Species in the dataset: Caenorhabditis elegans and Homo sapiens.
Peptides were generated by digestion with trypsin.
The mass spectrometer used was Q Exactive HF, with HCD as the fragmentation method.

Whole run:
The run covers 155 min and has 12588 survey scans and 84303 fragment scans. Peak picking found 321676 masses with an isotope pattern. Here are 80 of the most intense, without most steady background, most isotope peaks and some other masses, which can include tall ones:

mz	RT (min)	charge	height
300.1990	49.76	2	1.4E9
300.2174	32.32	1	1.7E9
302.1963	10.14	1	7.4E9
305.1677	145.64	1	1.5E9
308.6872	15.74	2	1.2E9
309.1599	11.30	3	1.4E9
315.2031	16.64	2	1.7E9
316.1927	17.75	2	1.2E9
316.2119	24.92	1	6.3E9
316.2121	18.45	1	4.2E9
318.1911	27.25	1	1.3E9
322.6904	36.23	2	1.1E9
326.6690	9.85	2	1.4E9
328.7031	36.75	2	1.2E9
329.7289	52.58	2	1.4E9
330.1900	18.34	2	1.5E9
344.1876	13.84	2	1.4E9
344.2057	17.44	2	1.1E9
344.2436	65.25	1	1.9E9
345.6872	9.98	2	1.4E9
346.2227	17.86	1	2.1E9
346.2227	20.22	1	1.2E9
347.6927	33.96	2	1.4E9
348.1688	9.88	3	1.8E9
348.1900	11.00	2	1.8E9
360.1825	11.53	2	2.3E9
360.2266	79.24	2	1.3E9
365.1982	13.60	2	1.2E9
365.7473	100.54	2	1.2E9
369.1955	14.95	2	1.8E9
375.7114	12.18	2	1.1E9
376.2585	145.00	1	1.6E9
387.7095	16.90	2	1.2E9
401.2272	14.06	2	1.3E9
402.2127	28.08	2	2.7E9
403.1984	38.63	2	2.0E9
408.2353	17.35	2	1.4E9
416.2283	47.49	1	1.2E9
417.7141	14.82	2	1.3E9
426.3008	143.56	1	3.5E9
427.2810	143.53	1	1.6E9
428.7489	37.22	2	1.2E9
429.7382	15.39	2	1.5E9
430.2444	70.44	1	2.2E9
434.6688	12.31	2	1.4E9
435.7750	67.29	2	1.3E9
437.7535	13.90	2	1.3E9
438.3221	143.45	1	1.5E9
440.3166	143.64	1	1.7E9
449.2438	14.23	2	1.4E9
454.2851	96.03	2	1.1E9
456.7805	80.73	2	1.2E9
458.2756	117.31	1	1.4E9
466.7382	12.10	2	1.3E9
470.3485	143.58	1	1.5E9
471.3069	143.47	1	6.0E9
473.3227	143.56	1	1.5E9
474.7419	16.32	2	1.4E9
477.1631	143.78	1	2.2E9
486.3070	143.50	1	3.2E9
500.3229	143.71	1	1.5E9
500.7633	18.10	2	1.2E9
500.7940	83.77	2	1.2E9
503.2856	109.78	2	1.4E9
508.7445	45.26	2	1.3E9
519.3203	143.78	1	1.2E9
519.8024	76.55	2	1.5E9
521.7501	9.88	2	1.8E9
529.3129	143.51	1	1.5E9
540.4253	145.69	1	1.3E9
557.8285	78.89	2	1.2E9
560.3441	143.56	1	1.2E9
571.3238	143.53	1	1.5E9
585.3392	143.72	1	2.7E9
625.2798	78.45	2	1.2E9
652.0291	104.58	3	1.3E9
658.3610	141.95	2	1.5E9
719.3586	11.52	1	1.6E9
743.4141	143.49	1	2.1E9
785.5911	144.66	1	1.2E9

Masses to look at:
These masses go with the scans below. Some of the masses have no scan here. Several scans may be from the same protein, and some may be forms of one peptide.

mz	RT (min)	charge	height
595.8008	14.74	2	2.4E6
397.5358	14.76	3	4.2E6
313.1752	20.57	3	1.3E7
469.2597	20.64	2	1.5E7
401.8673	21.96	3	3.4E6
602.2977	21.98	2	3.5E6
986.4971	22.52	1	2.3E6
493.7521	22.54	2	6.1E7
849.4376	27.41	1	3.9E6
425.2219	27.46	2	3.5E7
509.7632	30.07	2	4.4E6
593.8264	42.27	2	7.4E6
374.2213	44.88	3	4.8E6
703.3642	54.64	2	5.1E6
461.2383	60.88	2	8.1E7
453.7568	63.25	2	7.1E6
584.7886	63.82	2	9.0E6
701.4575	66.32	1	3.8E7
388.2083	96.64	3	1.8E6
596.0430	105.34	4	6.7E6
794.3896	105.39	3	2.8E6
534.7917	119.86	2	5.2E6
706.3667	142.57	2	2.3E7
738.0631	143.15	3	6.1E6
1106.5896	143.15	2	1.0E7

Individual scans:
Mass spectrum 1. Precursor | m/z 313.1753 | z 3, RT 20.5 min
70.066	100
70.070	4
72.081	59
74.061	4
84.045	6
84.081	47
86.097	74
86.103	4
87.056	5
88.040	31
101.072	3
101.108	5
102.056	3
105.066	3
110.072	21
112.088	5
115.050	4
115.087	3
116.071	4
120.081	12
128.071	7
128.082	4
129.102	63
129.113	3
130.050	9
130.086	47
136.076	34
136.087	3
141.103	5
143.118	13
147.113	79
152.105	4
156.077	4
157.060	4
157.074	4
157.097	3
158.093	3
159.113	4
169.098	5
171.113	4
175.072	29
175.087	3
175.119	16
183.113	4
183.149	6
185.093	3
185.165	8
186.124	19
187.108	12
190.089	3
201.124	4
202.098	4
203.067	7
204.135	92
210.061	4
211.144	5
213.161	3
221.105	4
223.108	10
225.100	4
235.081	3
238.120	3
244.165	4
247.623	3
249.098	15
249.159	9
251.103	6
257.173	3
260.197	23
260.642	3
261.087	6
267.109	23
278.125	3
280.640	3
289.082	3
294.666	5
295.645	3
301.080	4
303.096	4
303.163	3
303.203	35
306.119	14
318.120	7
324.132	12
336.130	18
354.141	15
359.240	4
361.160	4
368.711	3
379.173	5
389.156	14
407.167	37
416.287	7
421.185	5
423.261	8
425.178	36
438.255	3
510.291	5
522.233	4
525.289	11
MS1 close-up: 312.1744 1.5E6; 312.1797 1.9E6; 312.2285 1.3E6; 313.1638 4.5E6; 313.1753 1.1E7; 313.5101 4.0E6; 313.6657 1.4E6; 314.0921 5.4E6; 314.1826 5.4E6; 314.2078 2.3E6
Ions assigned:
147.113: y1 +K
74.061: y1^2+
204.135: y2 +G
303.203: y3 +V
152.105: y3^2+
416.287: y4 +L
257.173: y5^2+ +P
267.109: b2 +EH
354.141: b3 +S
425.178: b4 +A
522.233: b5 +P
129.102: y1-18
130.086: y1-17
186.124: y2-18
187.108: y2-17
249.098: b2-18
336.130: b3-18
407.167: b4-18
102.056: a1
141.103: AP-28 internal
157.097: VG internal
169.098: AP internal
183.149: PL-28 internal
185.165: LV-28 internal
211.144: PL internal
213.161: LV internal
225.100: HS internal
70.066: Imm-P
72.081: Imm-V
84.045: Imm-E-18
84.081: Imm-K-17
86.097: Imm-L/I
101.108: Imm-K
110.072: Imm-H
Peptide call: EHSAPLVGK (prob. 99%)

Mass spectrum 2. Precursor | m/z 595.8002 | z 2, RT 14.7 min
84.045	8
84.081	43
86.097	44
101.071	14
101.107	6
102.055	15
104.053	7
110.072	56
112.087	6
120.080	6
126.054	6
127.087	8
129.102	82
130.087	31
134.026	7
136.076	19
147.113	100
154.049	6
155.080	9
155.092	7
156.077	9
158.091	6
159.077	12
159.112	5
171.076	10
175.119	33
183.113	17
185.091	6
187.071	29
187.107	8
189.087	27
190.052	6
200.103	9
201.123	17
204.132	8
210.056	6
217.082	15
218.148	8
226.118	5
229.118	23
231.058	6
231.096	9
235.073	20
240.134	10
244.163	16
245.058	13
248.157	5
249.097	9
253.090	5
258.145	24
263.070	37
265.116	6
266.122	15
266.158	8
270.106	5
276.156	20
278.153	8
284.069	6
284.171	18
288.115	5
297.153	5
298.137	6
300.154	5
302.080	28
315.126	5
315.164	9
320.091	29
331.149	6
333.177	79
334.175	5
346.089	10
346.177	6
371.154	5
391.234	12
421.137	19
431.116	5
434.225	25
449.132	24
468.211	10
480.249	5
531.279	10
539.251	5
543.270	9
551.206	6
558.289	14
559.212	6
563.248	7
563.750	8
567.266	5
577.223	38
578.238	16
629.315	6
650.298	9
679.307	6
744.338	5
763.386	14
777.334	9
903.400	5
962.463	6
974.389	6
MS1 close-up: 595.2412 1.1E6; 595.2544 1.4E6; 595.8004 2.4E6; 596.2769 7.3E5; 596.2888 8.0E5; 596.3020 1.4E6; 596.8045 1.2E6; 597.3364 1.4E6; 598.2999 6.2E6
Ions assigned:
147.113: y1 +K
284.171: y2 +H
650.298: y5 +NHD
763.386: y6 +I
962.463: y8 +AQ
539.251: y9^2+ +D
229.118: b2 +ID
300.154: b3 +A
129.102: y1-18
130.087: y1-17
266.158: y2-18
201.123: a2
315.126: DAQ internal
84.045: Imm-Q-17
84.081: Imm-K-17
86.097: Imm-L/I
101.071: Imm-Q
101.107: Imm-K
110.072: Imm-H
Peptide call: IDAQINHDHK (prob. 99%)

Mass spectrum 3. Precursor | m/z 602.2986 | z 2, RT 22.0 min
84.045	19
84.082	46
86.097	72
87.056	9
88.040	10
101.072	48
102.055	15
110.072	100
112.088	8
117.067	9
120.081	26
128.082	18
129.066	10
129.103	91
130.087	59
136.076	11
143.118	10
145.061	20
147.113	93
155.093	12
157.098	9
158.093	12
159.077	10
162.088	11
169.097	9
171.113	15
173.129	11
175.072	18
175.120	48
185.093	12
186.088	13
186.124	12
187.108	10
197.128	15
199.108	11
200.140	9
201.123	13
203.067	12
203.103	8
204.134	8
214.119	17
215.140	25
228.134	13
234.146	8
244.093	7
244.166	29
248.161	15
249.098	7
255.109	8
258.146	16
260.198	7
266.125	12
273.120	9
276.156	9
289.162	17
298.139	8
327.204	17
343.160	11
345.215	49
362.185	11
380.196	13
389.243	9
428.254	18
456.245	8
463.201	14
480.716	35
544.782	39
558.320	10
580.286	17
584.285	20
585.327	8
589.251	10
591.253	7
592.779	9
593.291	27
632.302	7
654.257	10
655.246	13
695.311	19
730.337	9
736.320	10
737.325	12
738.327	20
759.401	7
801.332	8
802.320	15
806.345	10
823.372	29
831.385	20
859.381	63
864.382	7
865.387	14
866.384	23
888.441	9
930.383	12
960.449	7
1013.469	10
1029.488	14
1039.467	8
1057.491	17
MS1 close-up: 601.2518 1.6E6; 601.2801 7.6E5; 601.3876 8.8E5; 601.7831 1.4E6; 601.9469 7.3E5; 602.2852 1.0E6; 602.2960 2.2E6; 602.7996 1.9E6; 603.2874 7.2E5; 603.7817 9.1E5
Ions assigned:
147.113: y1 +K
248.161: y2 +T
345.215: y3 +P
759.401: y6 +REE
888.441: y7 +E
544.782: y9^2+ +SL
203.067: b2 +DS
730.337: b6
859.381: b7 +E
1057.491: b9 +PT
129.103: y1-18
130.087: y1-17
327.204: y3-18
456.245: y4-18
298.139: b3-18
1039.467: b9-18
88.040: a1
175.072: a2
831.385: a7
1029.488: a9
593.291: precursor-18^2+
84.045: Imm-E-18
84.082: Imm-K-17
86.097: Imm-L/I
102.055: Imm-E
112.088: Imm-R-17
Peptide call: DSLEREEPTK (prob. 99%)

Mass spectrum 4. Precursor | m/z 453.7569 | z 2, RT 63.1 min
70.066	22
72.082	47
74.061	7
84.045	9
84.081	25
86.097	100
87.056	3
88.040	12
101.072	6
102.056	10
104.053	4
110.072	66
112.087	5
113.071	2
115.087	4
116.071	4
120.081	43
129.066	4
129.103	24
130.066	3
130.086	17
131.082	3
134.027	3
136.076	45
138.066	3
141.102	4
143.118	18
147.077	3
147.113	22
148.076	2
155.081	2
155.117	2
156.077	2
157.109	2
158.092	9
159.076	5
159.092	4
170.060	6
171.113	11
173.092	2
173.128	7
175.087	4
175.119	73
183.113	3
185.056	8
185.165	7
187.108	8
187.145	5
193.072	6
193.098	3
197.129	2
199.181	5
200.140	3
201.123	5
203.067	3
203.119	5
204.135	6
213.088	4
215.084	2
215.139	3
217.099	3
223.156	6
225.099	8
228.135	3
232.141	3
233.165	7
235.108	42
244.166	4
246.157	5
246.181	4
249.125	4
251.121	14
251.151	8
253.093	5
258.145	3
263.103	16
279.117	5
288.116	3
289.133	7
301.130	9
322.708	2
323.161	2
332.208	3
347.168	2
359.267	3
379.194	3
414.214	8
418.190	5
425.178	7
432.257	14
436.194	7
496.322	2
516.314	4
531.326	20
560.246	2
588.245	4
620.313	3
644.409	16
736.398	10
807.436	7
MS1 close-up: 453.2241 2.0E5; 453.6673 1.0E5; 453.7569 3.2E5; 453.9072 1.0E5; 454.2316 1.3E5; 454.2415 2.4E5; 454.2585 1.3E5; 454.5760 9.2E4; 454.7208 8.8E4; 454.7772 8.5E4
Ions assigned:
175.119: y1 +R
516.314: y4 +EVL
736.398: y6 +GY
807.436: y7 +A
171.113: b2 +VA
228.135: b3 +G
157.109: y1-18
158.092: y1-17
143.118: a2
200.140: a3
72.082: Imm-V
84.045: Imm-E-18
86.097: Imm-L/I
102.056: Imm-E
112.087: Imm-R-17
136.076: Imm-Y
Peptide call: VAGYEVLR (prob. 70%) or other (prob. 30%)
Probable second peptide in the scan: HSAEYLYHIVK/3 at m/z 453.91, with y1 147.113, b2 225.099, y2 246.181, y3 359.267, b4 425.178, y4 496.322, b5 588.245

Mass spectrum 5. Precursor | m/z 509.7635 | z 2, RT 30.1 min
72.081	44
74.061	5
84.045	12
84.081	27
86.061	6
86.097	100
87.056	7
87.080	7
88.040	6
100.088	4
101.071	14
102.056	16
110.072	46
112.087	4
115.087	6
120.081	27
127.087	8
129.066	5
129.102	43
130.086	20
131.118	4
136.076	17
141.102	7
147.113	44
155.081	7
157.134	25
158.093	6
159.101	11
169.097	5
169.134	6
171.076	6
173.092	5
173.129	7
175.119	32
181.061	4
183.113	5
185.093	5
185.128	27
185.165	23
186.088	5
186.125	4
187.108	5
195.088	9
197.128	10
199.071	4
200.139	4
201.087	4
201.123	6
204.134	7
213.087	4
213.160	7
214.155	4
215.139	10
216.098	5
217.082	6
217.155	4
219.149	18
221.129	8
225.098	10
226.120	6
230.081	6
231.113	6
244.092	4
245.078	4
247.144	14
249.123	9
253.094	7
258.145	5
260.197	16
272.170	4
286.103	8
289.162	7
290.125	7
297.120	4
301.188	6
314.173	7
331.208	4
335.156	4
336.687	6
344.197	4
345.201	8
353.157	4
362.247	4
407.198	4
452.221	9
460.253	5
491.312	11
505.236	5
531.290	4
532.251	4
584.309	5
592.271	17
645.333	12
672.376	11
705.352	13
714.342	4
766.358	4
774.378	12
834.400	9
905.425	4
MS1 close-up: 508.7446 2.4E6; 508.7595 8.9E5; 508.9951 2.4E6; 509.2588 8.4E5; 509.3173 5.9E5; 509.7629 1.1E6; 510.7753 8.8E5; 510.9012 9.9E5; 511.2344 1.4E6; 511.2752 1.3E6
Ions assigned:
175.119: y1 +R
289.162: y2 +N
505.236: y4 +SE
592.271: y5 +S
705.352: y6 +I
834.400: y7 +E
905.425: y8 +A
185.128: b2 +LA
314.173: b3 +E
158.093: y1-17
157.134: a2
84.045: Imm-E-18
86.097: Imm-L/I
87.056: Imm-N
102.056: Imm-E
112.087: Imm-R-17
Peptide call: LAEISSENR (prob. 99%)

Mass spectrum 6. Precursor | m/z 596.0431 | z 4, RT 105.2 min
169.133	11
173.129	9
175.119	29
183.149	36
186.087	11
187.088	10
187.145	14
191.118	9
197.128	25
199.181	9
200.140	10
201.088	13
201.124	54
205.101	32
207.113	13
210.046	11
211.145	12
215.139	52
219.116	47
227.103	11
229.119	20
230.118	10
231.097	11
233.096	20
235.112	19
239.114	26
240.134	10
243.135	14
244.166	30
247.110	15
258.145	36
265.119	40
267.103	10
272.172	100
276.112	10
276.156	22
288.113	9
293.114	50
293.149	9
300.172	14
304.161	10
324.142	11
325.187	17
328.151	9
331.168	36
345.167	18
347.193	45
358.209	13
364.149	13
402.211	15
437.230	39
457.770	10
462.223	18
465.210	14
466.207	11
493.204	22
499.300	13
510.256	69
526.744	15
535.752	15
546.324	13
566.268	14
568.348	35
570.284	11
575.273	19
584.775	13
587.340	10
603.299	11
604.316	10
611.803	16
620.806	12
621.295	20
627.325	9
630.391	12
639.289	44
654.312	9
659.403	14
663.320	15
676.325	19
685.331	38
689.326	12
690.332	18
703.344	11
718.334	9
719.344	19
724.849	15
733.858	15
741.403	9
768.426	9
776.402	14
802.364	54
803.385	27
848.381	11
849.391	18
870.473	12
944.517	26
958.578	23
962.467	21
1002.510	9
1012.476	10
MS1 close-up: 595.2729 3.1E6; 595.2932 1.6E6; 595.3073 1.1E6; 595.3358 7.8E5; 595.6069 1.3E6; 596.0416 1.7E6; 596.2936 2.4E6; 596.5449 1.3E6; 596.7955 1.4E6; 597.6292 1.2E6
Ions assigned:
276.156: y2 +EK
347.193: y3 +A
510.256: y4 +Y
639.289: y5 +E
802.364: y6 +Y
690.332: y11^2+
300.172: b2 +LW
437.230: b3 +H
219.116: b3^2+
1002.510: b8
570.284: b9^2+ +H
620.806: b10^2+ +T
685.331: b11^2+ +E
733.858: b12^2+ +P
258.145: y2-18
621.295: y5-18
611.803: b10-18^2+
676.325: b11-18^2+
724.849: b12-18^2+
272.172: a2
328.151: TEP internal
364.149: EYA internal
465.210: HTEP internal
Peptide call: LWHTTSIYHTEPIYEYAEK (prob. 99%)

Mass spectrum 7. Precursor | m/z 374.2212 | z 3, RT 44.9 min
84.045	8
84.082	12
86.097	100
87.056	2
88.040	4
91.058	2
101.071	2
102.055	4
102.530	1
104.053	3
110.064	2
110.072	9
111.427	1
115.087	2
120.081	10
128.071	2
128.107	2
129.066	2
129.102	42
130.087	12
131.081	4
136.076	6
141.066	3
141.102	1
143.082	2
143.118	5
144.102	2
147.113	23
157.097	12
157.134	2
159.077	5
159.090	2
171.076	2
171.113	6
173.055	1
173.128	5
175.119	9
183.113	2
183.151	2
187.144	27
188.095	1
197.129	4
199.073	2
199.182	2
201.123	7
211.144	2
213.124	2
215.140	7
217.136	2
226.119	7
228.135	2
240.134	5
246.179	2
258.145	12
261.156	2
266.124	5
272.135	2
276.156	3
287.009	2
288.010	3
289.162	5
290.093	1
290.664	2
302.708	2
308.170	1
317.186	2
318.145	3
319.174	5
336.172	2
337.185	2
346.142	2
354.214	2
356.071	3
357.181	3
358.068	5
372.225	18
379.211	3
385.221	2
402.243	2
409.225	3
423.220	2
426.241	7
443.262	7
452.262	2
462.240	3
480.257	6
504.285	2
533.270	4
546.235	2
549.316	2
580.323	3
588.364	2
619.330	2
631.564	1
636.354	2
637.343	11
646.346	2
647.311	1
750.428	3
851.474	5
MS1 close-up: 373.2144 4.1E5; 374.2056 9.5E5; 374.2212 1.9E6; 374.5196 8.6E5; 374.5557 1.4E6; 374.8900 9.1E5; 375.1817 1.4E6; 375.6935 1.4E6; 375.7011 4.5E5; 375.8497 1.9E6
Ions assigned:
147.113: y1 +K
372.225: y3 +PQ
443.262: y4 +A
580.323: y5 +H
290.664: y5^2+
637.343: y6 +G
319.174: y6^2+
750.428: y7 +I
851.474: y8 +T
426.241: y8^2+
504.285: y10^2+ +GV
171.113: b2 +IG
129.102: y1-18
130.087: y1-17
258.145: y2-17
354.214: y3-18
143.118: a2
157.097: GV internal
173.128: VT-28 internal
183.113: VT-18 internal
187.144: TI-28 internal
197.129: TI-18 internal
201.123: VT internal
215.140: TI internal
226.119: PQ internal
266.124: GHA internal
308.170: IGH internal
379.211: IGHA internal
84.045: Imm-Q-17
84.082: Imm-K-17
86.097: Imm-L/I
101.071: Imm-Q
110.072: Imm-H
Peptide call: IGVTIGHAPQK (prob. 99%)

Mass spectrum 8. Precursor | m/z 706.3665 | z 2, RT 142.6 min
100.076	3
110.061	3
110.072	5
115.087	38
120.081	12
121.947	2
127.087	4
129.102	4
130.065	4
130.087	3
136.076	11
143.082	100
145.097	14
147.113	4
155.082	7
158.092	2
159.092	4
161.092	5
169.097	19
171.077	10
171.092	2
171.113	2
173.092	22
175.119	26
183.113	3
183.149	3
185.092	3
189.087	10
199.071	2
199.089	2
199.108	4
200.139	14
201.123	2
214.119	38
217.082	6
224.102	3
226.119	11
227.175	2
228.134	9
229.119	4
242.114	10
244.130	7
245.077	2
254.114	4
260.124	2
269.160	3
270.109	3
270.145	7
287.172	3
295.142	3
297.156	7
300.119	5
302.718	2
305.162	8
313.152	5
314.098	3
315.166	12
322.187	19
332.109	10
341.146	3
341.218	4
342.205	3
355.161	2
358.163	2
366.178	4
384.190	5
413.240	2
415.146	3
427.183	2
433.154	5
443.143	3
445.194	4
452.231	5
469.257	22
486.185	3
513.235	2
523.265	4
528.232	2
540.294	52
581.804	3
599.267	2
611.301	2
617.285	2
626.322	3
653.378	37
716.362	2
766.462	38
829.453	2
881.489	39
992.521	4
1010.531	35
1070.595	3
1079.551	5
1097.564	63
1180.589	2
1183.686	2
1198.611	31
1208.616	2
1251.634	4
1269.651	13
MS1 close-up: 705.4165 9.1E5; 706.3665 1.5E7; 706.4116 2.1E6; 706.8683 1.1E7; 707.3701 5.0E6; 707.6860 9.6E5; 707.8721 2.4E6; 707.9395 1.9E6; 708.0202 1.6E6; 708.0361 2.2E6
Ions assigned:
175.119: y1 +R
322.187: y2 +F
469.257: y3 +F
540.294: y4 +A
653.378: y5 +L
766.462: y6 +L
881.489: y7 +D
1010.531: y8 +E
1097.564: y9 +S
1198.611: y10 +T
1269.651: y11 +A
143.082: b2 +AA
214.119: b3 +A
315.166: b4 +T
158.092: y1-17
305.162: y2-17
452.231: y3-17
523.265: y4-17
992.521: y8-18
1079.551: y9-18
1251.634: y11-18
626.322: y11-18^2+
297.156: b4-18
384.190: b5-18
513.235: b6-18
115.087: a2
287.172: a4
145.097: AT-28 internal
155.082: AT-18 internal
161.092: TS-28 internal
171.077: TS-18 internal
173.092: AT internal
189.087: TS internal
199.071: SE-18 internal
201.123: DL-28 internal
217.082: SE internal
226.119: AAT-18 internal
227.175: LL internal
229.119: DL internal
242.114: ATS-18 internal
244.130: AAT internal
245.077: ED internal
260.124: ATS internal
295.142: FF internal
314.098: SED-18 internal
332.109: SED internal
342.205: DLL internal
358.163: EDL internal
413.240: DLLA internal
433.154: TSED internal
445.194: SEDL internal
120.081: Imm-F
Peptide call: AAATSEDLLAFFR (prob. 99%)

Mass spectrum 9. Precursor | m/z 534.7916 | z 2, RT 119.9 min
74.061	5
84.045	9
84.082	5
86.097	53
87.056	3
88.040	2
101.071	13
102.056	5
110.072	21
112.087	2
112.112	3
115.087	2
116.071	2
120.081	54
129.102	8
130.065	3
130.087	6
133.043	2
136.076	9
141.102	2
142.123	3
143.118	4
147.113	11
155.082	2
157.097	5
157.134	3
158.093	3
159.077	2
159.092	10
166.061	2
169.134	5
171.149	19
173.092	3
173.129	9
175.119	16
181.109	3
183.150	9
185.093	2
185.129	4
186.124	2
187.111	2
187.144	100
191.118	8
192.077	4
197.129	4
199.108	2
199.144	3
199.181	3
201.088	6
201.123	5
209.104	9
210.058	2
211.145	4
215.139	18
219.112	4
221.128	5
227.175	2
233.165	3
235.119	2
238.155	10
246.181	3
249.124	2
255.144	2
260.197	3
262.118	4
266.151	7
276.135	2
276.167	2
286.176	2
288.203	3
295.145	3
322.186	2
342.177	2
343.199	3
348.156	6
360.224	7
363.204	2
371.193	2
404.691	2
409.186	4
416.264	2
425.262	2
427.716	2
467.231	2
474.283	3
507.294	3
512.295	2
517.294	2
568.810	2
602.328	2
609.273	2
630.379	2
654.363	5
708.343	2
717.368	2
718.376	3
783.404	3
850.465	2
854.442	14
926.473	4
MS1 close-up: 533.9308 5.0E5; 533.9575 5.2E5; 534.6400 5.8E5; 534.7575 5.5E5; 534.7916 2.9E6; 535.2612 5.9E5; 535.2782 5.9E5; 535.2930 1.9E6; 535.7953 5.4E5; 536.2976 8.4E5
Ions assigned:
147.113: y1 +K
246.181: y2 +V
360.224: y3 +N
507.294: y4 +F
654.363: y5 +F
783.404: y6 +E
854.442: y7 +A
215.139: b2 +TI
286.176: b3 +A
129.102: y1-18
130.087: y1-17
343.199: y3-17
197.129: b2-18
74.061: a1
187.144: a2
157.134: IA-28 internal
173.092: AE-28 internal
185.129: IA internal
201.088: AE internal
262.118: FN internal
295.145: FF internal
348.156: AEF internal
409.186: FFN internal
84.045: Imm-E-18
84.082: Imm-K-17
86.097: Imm-L/I
87.056: Imm-N
102.056: Imm-E
120.081: Imm-F
Peptide call: TIAEFFNVK (prob. 99%)

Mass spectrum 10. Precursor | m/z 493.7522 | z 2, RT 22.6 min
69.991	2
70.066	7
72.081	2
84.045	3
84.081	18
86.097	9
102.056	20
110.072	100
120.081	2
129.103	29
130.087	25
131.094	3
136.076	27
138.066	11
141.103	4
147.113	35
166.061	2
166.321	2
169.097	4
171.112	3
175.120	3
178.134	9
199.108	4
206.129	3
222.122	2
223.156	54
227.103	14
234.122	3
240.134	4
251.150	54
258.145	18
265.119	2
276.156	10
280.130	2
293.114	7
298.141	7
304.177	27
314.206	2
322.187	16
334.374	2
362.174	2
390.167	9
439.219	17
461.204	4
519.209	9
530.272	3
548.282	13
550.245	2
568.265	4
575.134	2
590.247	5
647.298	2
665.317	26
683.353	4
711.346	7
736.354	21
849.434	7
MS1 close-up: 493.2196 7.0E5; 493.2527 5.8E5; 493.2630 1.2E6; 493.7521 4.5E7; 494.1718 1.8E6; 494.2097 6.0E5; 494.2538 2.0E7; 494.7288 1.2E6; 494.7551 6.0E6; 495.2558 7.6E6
Ions assigned:
147.113: y1 +K
276.156: y2 +E
439.219: y3 +Y
568.265: y4 +E
665.317: y5 +P
736.354: y6 +A
849.434: y7 +L
251.150: b2 +HL
322.187: b3 +A
548.282: b5 +PE
711.346: b6 +Y
129.103: y1-18
130.087: y1-17
258.145: y2-18
647.298: y5-18
304.177: b3-18
530.272: b5-18
223.156: a2
683.353: a6
141.103: AP-28 internal
169.097: AP internal
199.108: PE-28 internal
227.103: PE internal
265.119: EY-28 internal
280.130: APE-18 internal
293.114: EY internal
298.141: APE internal
390.167: PEY internal
461.204: APEY internal
519.209: PEYE internal
70.066: Imm-P
84.045: Imm-E-18
84.081: Imm-K-17
86.097: Imm-L/I
102.056: Imm-E
110.072: Imm-H
136.076: Imm-Y
Peptide call: HLAPEYEK (prob. 99%)

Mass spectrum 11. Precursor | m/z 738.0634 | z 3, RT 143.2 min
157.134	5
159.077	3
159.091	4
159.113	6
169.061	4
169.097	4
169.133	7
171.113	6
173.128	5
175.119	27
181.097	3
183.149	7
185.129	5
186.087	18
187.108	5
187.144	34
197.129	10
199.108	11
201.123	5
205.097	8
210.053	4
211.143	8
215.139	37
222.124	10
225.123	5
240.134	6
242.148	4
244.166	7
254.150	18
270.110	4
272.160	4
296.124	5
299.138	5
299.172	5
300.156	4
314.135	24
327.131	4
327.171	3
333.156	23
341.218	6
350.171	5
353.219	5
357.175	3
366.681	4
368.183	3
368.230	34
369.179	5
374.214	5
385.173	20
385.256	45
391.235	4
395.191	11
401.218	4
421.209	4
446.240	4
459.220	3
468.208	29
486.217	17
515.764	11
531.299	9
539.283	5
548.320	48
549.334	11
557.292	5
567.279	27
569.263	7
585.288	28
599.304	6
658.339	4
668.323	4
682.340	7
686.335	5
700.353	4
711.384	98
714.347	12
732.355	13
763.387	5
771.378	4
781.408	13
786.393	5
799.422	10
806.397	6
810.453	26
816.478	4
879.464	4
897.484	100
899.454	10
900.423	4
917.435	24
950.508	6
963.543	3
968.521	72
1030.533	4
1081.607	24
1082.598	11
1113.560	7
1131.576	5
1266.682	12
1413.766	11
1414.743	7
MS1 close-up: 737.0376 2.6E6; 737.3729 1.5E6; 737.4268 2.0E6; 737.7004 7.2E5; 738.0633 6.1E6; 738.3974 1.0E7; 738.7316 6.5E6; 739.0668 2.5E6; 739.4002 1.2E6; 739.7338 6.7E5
Ions assigned:
175.119: y1 +R
385.256: y3 +PL
548.320: y4 +Y
711.384: y5 +Y
810.453: y6 +V
897.484: y7 +S
968.521: y8 +A
1081.607: y9 +L
1266.682: y11 +GQ
1413.766: y12 +F
215.139: b2 +IT
599.304: b6
700.353: b7 +T
799.422: b8 +V
1131.576: b11 +FGQ
368.230: y3-17
531.299: y4-17
950.508: y8-18
197.129: b2-18
682.340: b7-18
781.408: b8-18
1113.560: b11-18
187.144: a2
157.134: LA-28 internal
159.077: AS internal
159.113: SV-28 internal
169.097: SV-18 internal
171.113: TP-28 internal
173.128: TV-28 internal
181.097: TP-18 internal
183.149: PL-28 internal
185.129: LA internal
186.087: GQ internal
187.108: SV internal
199.108: TP internal
201.123: TV internal
205.097: FG internal
211.143: PL internal
242.148: QL internal
254.150: ATV-18 internal
272.160: ATV internal
296.124: PTD-18 internal
299.172: GQL internal
300.156: TPT internal
314.135: PTD internal
333.156: FGQ internal
350.171: SVY internal
385.173: PTDA internal
421.209: ASVY internal
446.240: FGQL internal
486.217: PTDAT internal
585.288: PTDATV internal
Peptide call: ITPTDATVFGQLASVYYPLR (prob. 99%)

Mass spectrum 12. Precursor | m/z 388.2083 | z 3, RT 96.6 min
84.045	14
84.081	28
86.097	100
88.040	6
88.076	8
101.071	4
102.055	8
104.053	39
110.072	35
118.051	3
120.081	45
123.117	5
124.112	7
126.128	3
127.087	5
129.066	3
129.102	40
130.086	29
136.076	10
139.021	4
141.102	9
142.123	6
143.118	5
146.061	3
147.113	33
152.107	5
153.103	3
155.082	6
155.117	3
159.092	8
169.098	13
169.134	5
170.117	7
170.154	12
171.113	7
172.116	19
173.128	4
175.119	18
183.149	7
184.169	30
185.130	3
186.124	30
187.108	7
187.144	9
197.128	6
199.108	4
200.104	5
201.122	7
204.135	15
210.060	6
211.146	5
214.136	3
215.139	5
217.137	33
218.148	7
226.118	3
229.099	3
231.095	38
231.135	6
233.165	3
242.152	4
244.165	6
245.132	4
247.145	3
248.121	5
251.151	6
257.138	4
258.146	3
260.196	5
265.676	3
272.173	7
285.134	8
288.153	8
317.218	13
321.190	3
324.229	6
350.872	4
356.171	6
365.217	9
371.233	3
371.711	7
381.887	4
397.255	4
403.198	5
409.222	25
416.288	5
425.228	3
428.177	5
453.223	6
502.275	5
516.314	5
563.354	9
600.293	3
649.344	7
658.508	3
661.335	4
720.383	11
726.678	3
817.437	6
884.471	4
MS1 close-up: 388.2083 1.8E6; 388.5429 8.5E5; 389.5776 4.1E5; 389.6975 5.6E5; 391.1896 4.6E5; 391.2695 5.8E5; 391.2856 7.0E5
Ions assigned:
147.113: y1 +K
218.148: y2 +A
365.217: y3 +F
502.275: y4 +H
649.344: y5 +F
720.383: y6 +A
817.437: y7 +P
409.222: y7^2+
245.132: b2 +ML
661.335: b6
129.102: y1-18
130.086: y1-17
201.122: y2-17
425.228: b4-18
217.137: a2
356.171: AFH internal
453.223: PAFH internal
600.293: PAFHF internal
84.081: Imm-K-17
86.097: Imm-L/I
104.053: Imm-M
110.072: Imm-H
120.081: Imm-F
Peptide call: MLTPAFHFAK (prob. 99%)

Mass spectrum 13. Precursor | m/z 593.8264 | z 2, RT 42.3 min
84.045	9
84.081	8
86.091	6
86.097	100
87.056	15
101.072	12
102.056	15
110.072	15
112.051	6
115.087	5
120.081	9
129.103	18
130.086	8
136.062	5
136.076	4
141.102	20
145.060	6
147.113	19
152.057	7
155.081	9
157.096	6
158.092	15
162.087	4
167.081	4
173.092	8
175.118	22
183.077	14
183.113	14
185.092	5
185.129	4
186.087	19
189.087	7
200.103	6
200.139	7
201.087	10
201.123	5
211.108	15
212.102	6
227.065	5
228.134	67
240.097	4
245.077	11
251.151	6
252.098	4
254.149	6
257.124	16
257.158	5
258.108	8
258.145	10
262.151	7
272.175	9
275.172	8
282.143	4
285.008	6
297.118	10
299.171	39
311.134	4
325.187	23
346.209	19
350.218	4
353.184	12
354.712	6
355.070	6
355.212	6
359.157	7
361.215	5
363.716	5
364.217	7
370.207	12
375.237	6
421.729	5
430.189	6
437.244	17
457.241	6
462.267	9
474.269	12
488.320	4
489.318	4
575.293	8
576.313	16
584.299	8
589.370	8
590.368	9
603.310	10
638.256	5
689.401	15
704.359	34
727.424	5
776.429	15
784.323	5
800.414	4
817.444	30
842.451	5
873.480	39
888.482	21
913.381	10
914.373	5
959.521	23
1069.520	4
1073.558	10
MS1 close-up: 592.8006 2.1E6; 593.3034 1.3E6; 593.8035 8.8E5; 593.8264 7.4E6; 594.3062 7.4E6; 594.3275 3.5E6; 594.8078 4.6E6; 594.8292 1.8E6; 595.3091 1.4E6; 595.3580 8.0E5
Ions assigned:
147.113: y1 +K
275.172: y2 +Q
346.209: y3 +A
474.269: y4 +Q
603.310: y5 +E
704.359: y6 +T
817.444: y7 +L
888.482: y8 +A
959.521: y9 +A
1073.558: y10 +N
228.134: b2 +IN
299.171: b3 +A
370.207: b4 +A
129.103: y1-18
130.086: y1-17
258.145: y2-17
457.241: y4-17
800.414: y7-17
211.108: b2-17
282.143: b3-17
353.184: b4-17
200.139: a2
158.092: NA-28 internal
185.129: AL internal
186.087: NA internal
200.103: QA internal
240.097: EQ-18 internal
257.124: NAA internal
258.108: EQ internal
359.157: TEQ internal
84.045: Imm-E-18
84.081: Imm-K-17
86.097: Imm-L/I
87.056: Imm-N
101.072: Imm-Q
102.056: Imm-E
Peptide call: INAALTEQAQK (prob. 99%)
Probable second peptide in the scan: EANPSLNTVSR/2 at m/z 594.31, with y1 175.118, b2 201.087, y2 262.151, y4 462.267, y5 576.313, y7 776.429, y8 873.480

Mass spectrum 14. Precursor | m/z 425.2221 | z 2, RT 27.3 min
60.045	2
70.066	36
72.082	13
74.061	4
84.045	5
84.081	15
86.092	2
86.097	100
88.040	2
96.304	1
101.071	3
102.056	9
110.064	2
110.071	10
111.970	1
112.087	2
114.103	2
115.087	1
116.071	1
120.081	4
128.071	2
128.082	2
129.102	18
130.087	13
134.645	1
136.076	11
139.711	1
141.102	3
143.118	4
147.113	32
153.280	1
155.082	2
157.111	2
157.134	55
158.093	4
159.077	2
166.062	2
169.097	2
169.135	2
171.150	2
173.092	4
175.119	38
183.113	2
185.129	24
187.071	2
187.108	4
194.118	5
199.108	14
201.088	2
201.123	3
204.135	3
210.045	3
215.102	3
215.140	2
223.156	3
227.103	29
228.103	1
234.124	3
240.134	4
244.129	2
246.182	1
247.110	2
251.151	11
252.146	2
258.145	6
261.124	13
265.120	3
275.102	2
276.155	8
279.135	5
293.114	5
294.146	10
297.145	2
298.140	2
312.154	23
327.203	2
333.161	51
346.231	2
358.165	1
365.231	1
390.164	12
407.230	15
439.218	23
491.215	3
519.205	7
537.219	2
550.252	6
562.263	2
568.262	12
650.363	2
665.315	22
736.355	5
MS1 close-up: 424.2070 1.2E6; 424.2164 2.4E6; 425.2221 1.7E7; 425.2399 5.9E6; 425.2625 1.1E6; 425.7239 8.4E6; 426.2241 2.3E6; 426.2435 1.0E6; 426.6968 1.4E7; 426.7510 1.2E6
Against scan 10, this peptide measures about 137.06 Da lighter. The peaks in common include scan 10's y1, y2, y3, y4, y5 and y6. Moved by the same mass: that scan's b3 to 185.129 (b2 here).
Ions assigned:
147.113: y1 +K
276.155: y2 +E
439.218: y3 +Y
568.262: y4 +E
665.315: y5 +P
333.161: y5^2+
736.355: y6 +A
185.129: b2 +LA
129.102: y1-18
130.087: y1-17
258.145: y2-18
550.252: y4-18
157.134: a2
141.102: AP-28 internal
169.097: AP internal
199.108: PE-28 internal
227.103: PE internal
265.120: EY-28 internal
275.102: EY-18 internal
293.114: EY internal
298.140: APE internal
390.164: PEY internal
519.205: PEYE internal
70.066: Imm-P
84.045: Imm-E-18
84.081: Imm-K-17
86.097: Imm-L/I
102.056: Imm-E
136.076: Imm-Y
Peptide call: LAPEYEK (prob. 99%)

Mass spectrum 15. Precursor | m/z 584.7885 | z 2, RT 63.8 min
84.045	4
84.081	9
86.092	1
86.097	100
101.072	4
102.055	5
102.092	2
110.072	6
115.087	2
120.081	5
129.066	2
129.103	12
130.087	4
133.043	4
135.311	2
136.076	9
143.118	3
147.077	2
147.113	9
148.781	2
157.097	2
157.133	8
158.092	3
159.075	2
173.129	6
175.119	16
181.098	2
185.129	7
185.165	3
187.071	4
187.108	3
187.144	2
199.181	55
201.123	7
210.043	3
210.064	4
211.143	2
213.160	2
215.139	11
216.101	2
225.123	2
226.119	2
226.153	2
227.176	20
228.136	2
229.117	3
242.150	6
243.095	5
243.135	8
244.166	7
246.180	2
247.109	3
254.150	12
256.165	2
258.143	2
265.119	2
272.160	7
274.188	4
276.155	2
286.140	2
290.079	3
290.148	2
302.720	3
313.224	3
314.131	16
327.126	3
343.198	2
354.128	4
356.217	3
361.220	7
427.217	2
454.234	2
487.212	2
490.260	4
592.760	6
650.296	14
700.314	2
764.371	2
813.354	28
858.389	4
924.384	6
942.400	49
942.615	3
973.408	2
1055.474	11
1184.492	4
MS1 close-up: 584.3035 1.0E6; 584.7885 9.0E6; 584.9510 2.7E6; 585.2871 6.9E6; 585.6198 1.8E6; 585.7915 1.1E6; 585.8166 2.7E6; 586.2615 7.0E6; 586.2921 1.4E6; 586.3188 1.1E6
Ions assigned:
175.119: y1 +R
274.188: y2 +V
361.220: y3 +S
490.260: y4 +E
650.296: y5 +C(+57.02)
813.354: y6 +Y
942.400: y7 +E
1055.474: y8 +L
227.176: b2 +IL
356.217: b3 +E
158.092: y1-17
924.384: y7-18
199.181: a2
187.108: SV internal
215.139: LE-28 internal
225.123: LE-18 internal
243.135: LE internal
290.079: C(+57.02)E internal
84.045: Imm-E-18
86.097: Imm-L/I
102.055: Imm-E
133.043: Imm-C(cam)
136.076: Imm-Y
Peptide call: ILEYC(+57.02)ESVR (prob. 99%)

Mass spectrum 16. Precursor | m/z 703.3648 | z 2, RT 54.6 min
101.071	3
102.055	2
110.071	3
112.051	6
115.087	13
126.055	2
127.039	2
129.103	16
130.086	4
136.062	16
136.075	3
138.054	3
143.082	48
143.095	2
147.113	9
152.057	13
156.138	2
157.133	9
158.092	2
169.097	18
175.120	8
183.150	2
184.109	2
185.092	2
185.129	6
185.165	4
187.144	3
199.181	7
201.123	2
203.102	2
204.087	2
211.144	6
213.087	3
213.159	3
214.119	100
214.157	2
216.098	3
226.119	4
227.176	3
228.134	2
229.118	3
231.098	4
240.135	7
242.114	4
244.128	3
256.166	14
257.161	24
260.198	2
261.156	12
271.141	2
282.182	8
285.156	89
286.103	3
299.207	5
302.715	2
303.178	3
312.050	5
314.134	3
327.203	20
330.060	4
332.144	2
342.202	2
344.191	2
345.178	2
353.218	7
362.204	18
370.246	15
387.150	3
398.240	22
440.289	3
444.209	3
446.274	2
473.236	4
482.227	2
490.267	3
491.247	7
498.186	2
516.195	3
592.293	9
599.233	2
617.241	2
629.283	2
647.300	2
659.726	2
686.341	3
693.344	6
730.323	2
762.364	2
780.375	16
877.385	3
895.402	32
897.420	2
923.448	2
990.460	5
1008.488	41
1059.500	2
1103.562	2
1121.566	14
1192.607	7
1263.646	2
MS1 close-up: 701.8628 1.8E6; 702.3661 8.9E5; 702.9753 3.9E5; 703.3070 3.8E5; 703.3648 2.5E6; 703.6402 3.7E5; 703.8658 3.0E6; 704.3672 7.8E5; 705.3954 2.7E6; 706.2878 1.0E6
Ions assigned:
147.113: y1 +K
261.156: y2 +N
362.204: y3 +T
491.247: y4 +E
592.293: y5 +T
693.344: y6 +T
780.375: y7 +S
895.402: y8 +D
1008.488: y9 +I
1121.566: y10 +I
1192.607: y11 +A
1263.646: y12 +A
143.082: b2 +AA
214.119: b3 +A
285.156: b4 +A
398.240: b5 +I
129.103: y1-18
130.086: y1-17
244.128: y2-17
344.191: y3-18
345.178: y3-17
473.236: y4-18
762.364: y7-18
877.385: y8-18
1103.562: y10-18
115.087: a2
257.161: a4
370.246: a5
157.133: AI-28 internal
185.092: TT-18 internal
185.129: AI internal
199.181: II-28 internal
201.123: ID-28 internal
203.102: TT internal
213.087: TE-18 internal
216.098: TN internal
227.176: II internal
229.118: ID internal
231.098: TE internal
256.166: AAI internal
314.134: TTE-18 internal
327.203: AAAI internal
332.144: TTE internal
342.202: IID internal
102.055: Imm-E
Peptide call: AAAAIIDSTTETNK (prob. 99%)

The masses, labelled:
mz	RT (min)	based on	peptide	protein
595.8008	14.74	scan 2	IDAQINHDHK	cyp-29a2
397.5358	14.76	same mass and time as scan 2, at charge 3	IDAQINHDHK	cyp-29a2
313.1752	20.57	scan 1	EHSAPLVGK	C14B9.2
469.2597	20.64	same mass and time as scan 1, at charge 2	EHSAPLVGK	C14B9.2
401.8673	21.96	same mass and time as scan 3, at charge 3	DSLEREEPTK	sax-2
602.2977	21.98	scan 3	DSLEREEPTK	sax-2
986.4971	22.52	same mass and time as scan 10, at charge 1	HLAPEYEK	C14B9.2
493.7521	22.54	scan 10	HLAPEYEK	C14B9.2
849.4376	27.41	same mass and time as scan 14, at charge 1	LAPEYEK	C14B9.2 (or a close relative)
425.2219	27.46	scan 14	LAPEYEK	C14B9.2 (or a close relative)
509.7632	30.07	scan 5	LAEISSENR	citk-1
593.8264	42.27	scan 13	INAALTEQAQK	Alanine--glyoxylate aminotransferase 2, mitochondrial (O02158)
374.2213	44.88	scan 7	IGVTIGHAPQK	mrpl-17
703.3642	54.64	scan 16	AAAAIIDSTTETNK	cyp-29a2
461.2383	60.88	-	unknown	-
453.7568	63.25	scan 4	VAGYEVLR (uncertain)	citk-1, if the peptide is right
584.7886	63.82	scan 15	ILEYC(+57.02)ESVR	cdr-6
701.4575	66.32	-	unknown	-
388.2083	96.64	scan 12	MLTPAFHFAK	cyp-29a2
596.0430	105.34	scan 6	LWHTTSIYHTEPIYEYAEK	Alanine--glyoxylate aminotransferase 2, mitochondrial (O02158)
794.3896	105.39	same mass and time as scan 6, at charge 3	LWHTTSIYHTEPIYEYAEK	Alanine--glyoxylate aminotransferase 2, mitochondrial (O02158)
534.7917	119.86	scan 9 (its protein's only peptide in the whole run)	TIAEFFNVK	snf-11 (rests on one peptide)
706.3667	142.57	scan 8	AAATSEDLLAFFR	C14B9.2
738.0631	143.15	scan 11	ITPTDATVFGQLASVYYPLR	cdr-6
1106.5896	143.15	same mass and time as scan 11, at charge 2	ITPTDATVFGQLASVYYPLR	cdr-6

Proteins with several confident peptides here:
- Scans 1, 8, 10 and 14: 4 peptides of Probable protein disulfide-isomerase A4 (C14B9.2, P34329). These scans cover residues 70-77 and 347-368 of its 618 residues. 1 of the peptides could also come from a close relative.
- Scans 2, 12 and 16: 3 peptides of Cytochrome P450 (cyp-29a2, G5EC97). These scans cover residues 95-108, 138-147 and 199-208 of its 503 residues.
- Scans 6 and 13: 2 peptides of Alanine--glyoxylate aminotransferase 2, mitochondrial (CELE_T09B4.8, O02158). These scans cover residues 60-89 of its 444 residues.
- Scans 11 and 15: 2 peptides of CaDmium Responsive (cdr-6, G5EET3). These scans cover residues 226-245 and 259-267 of its 277 residues.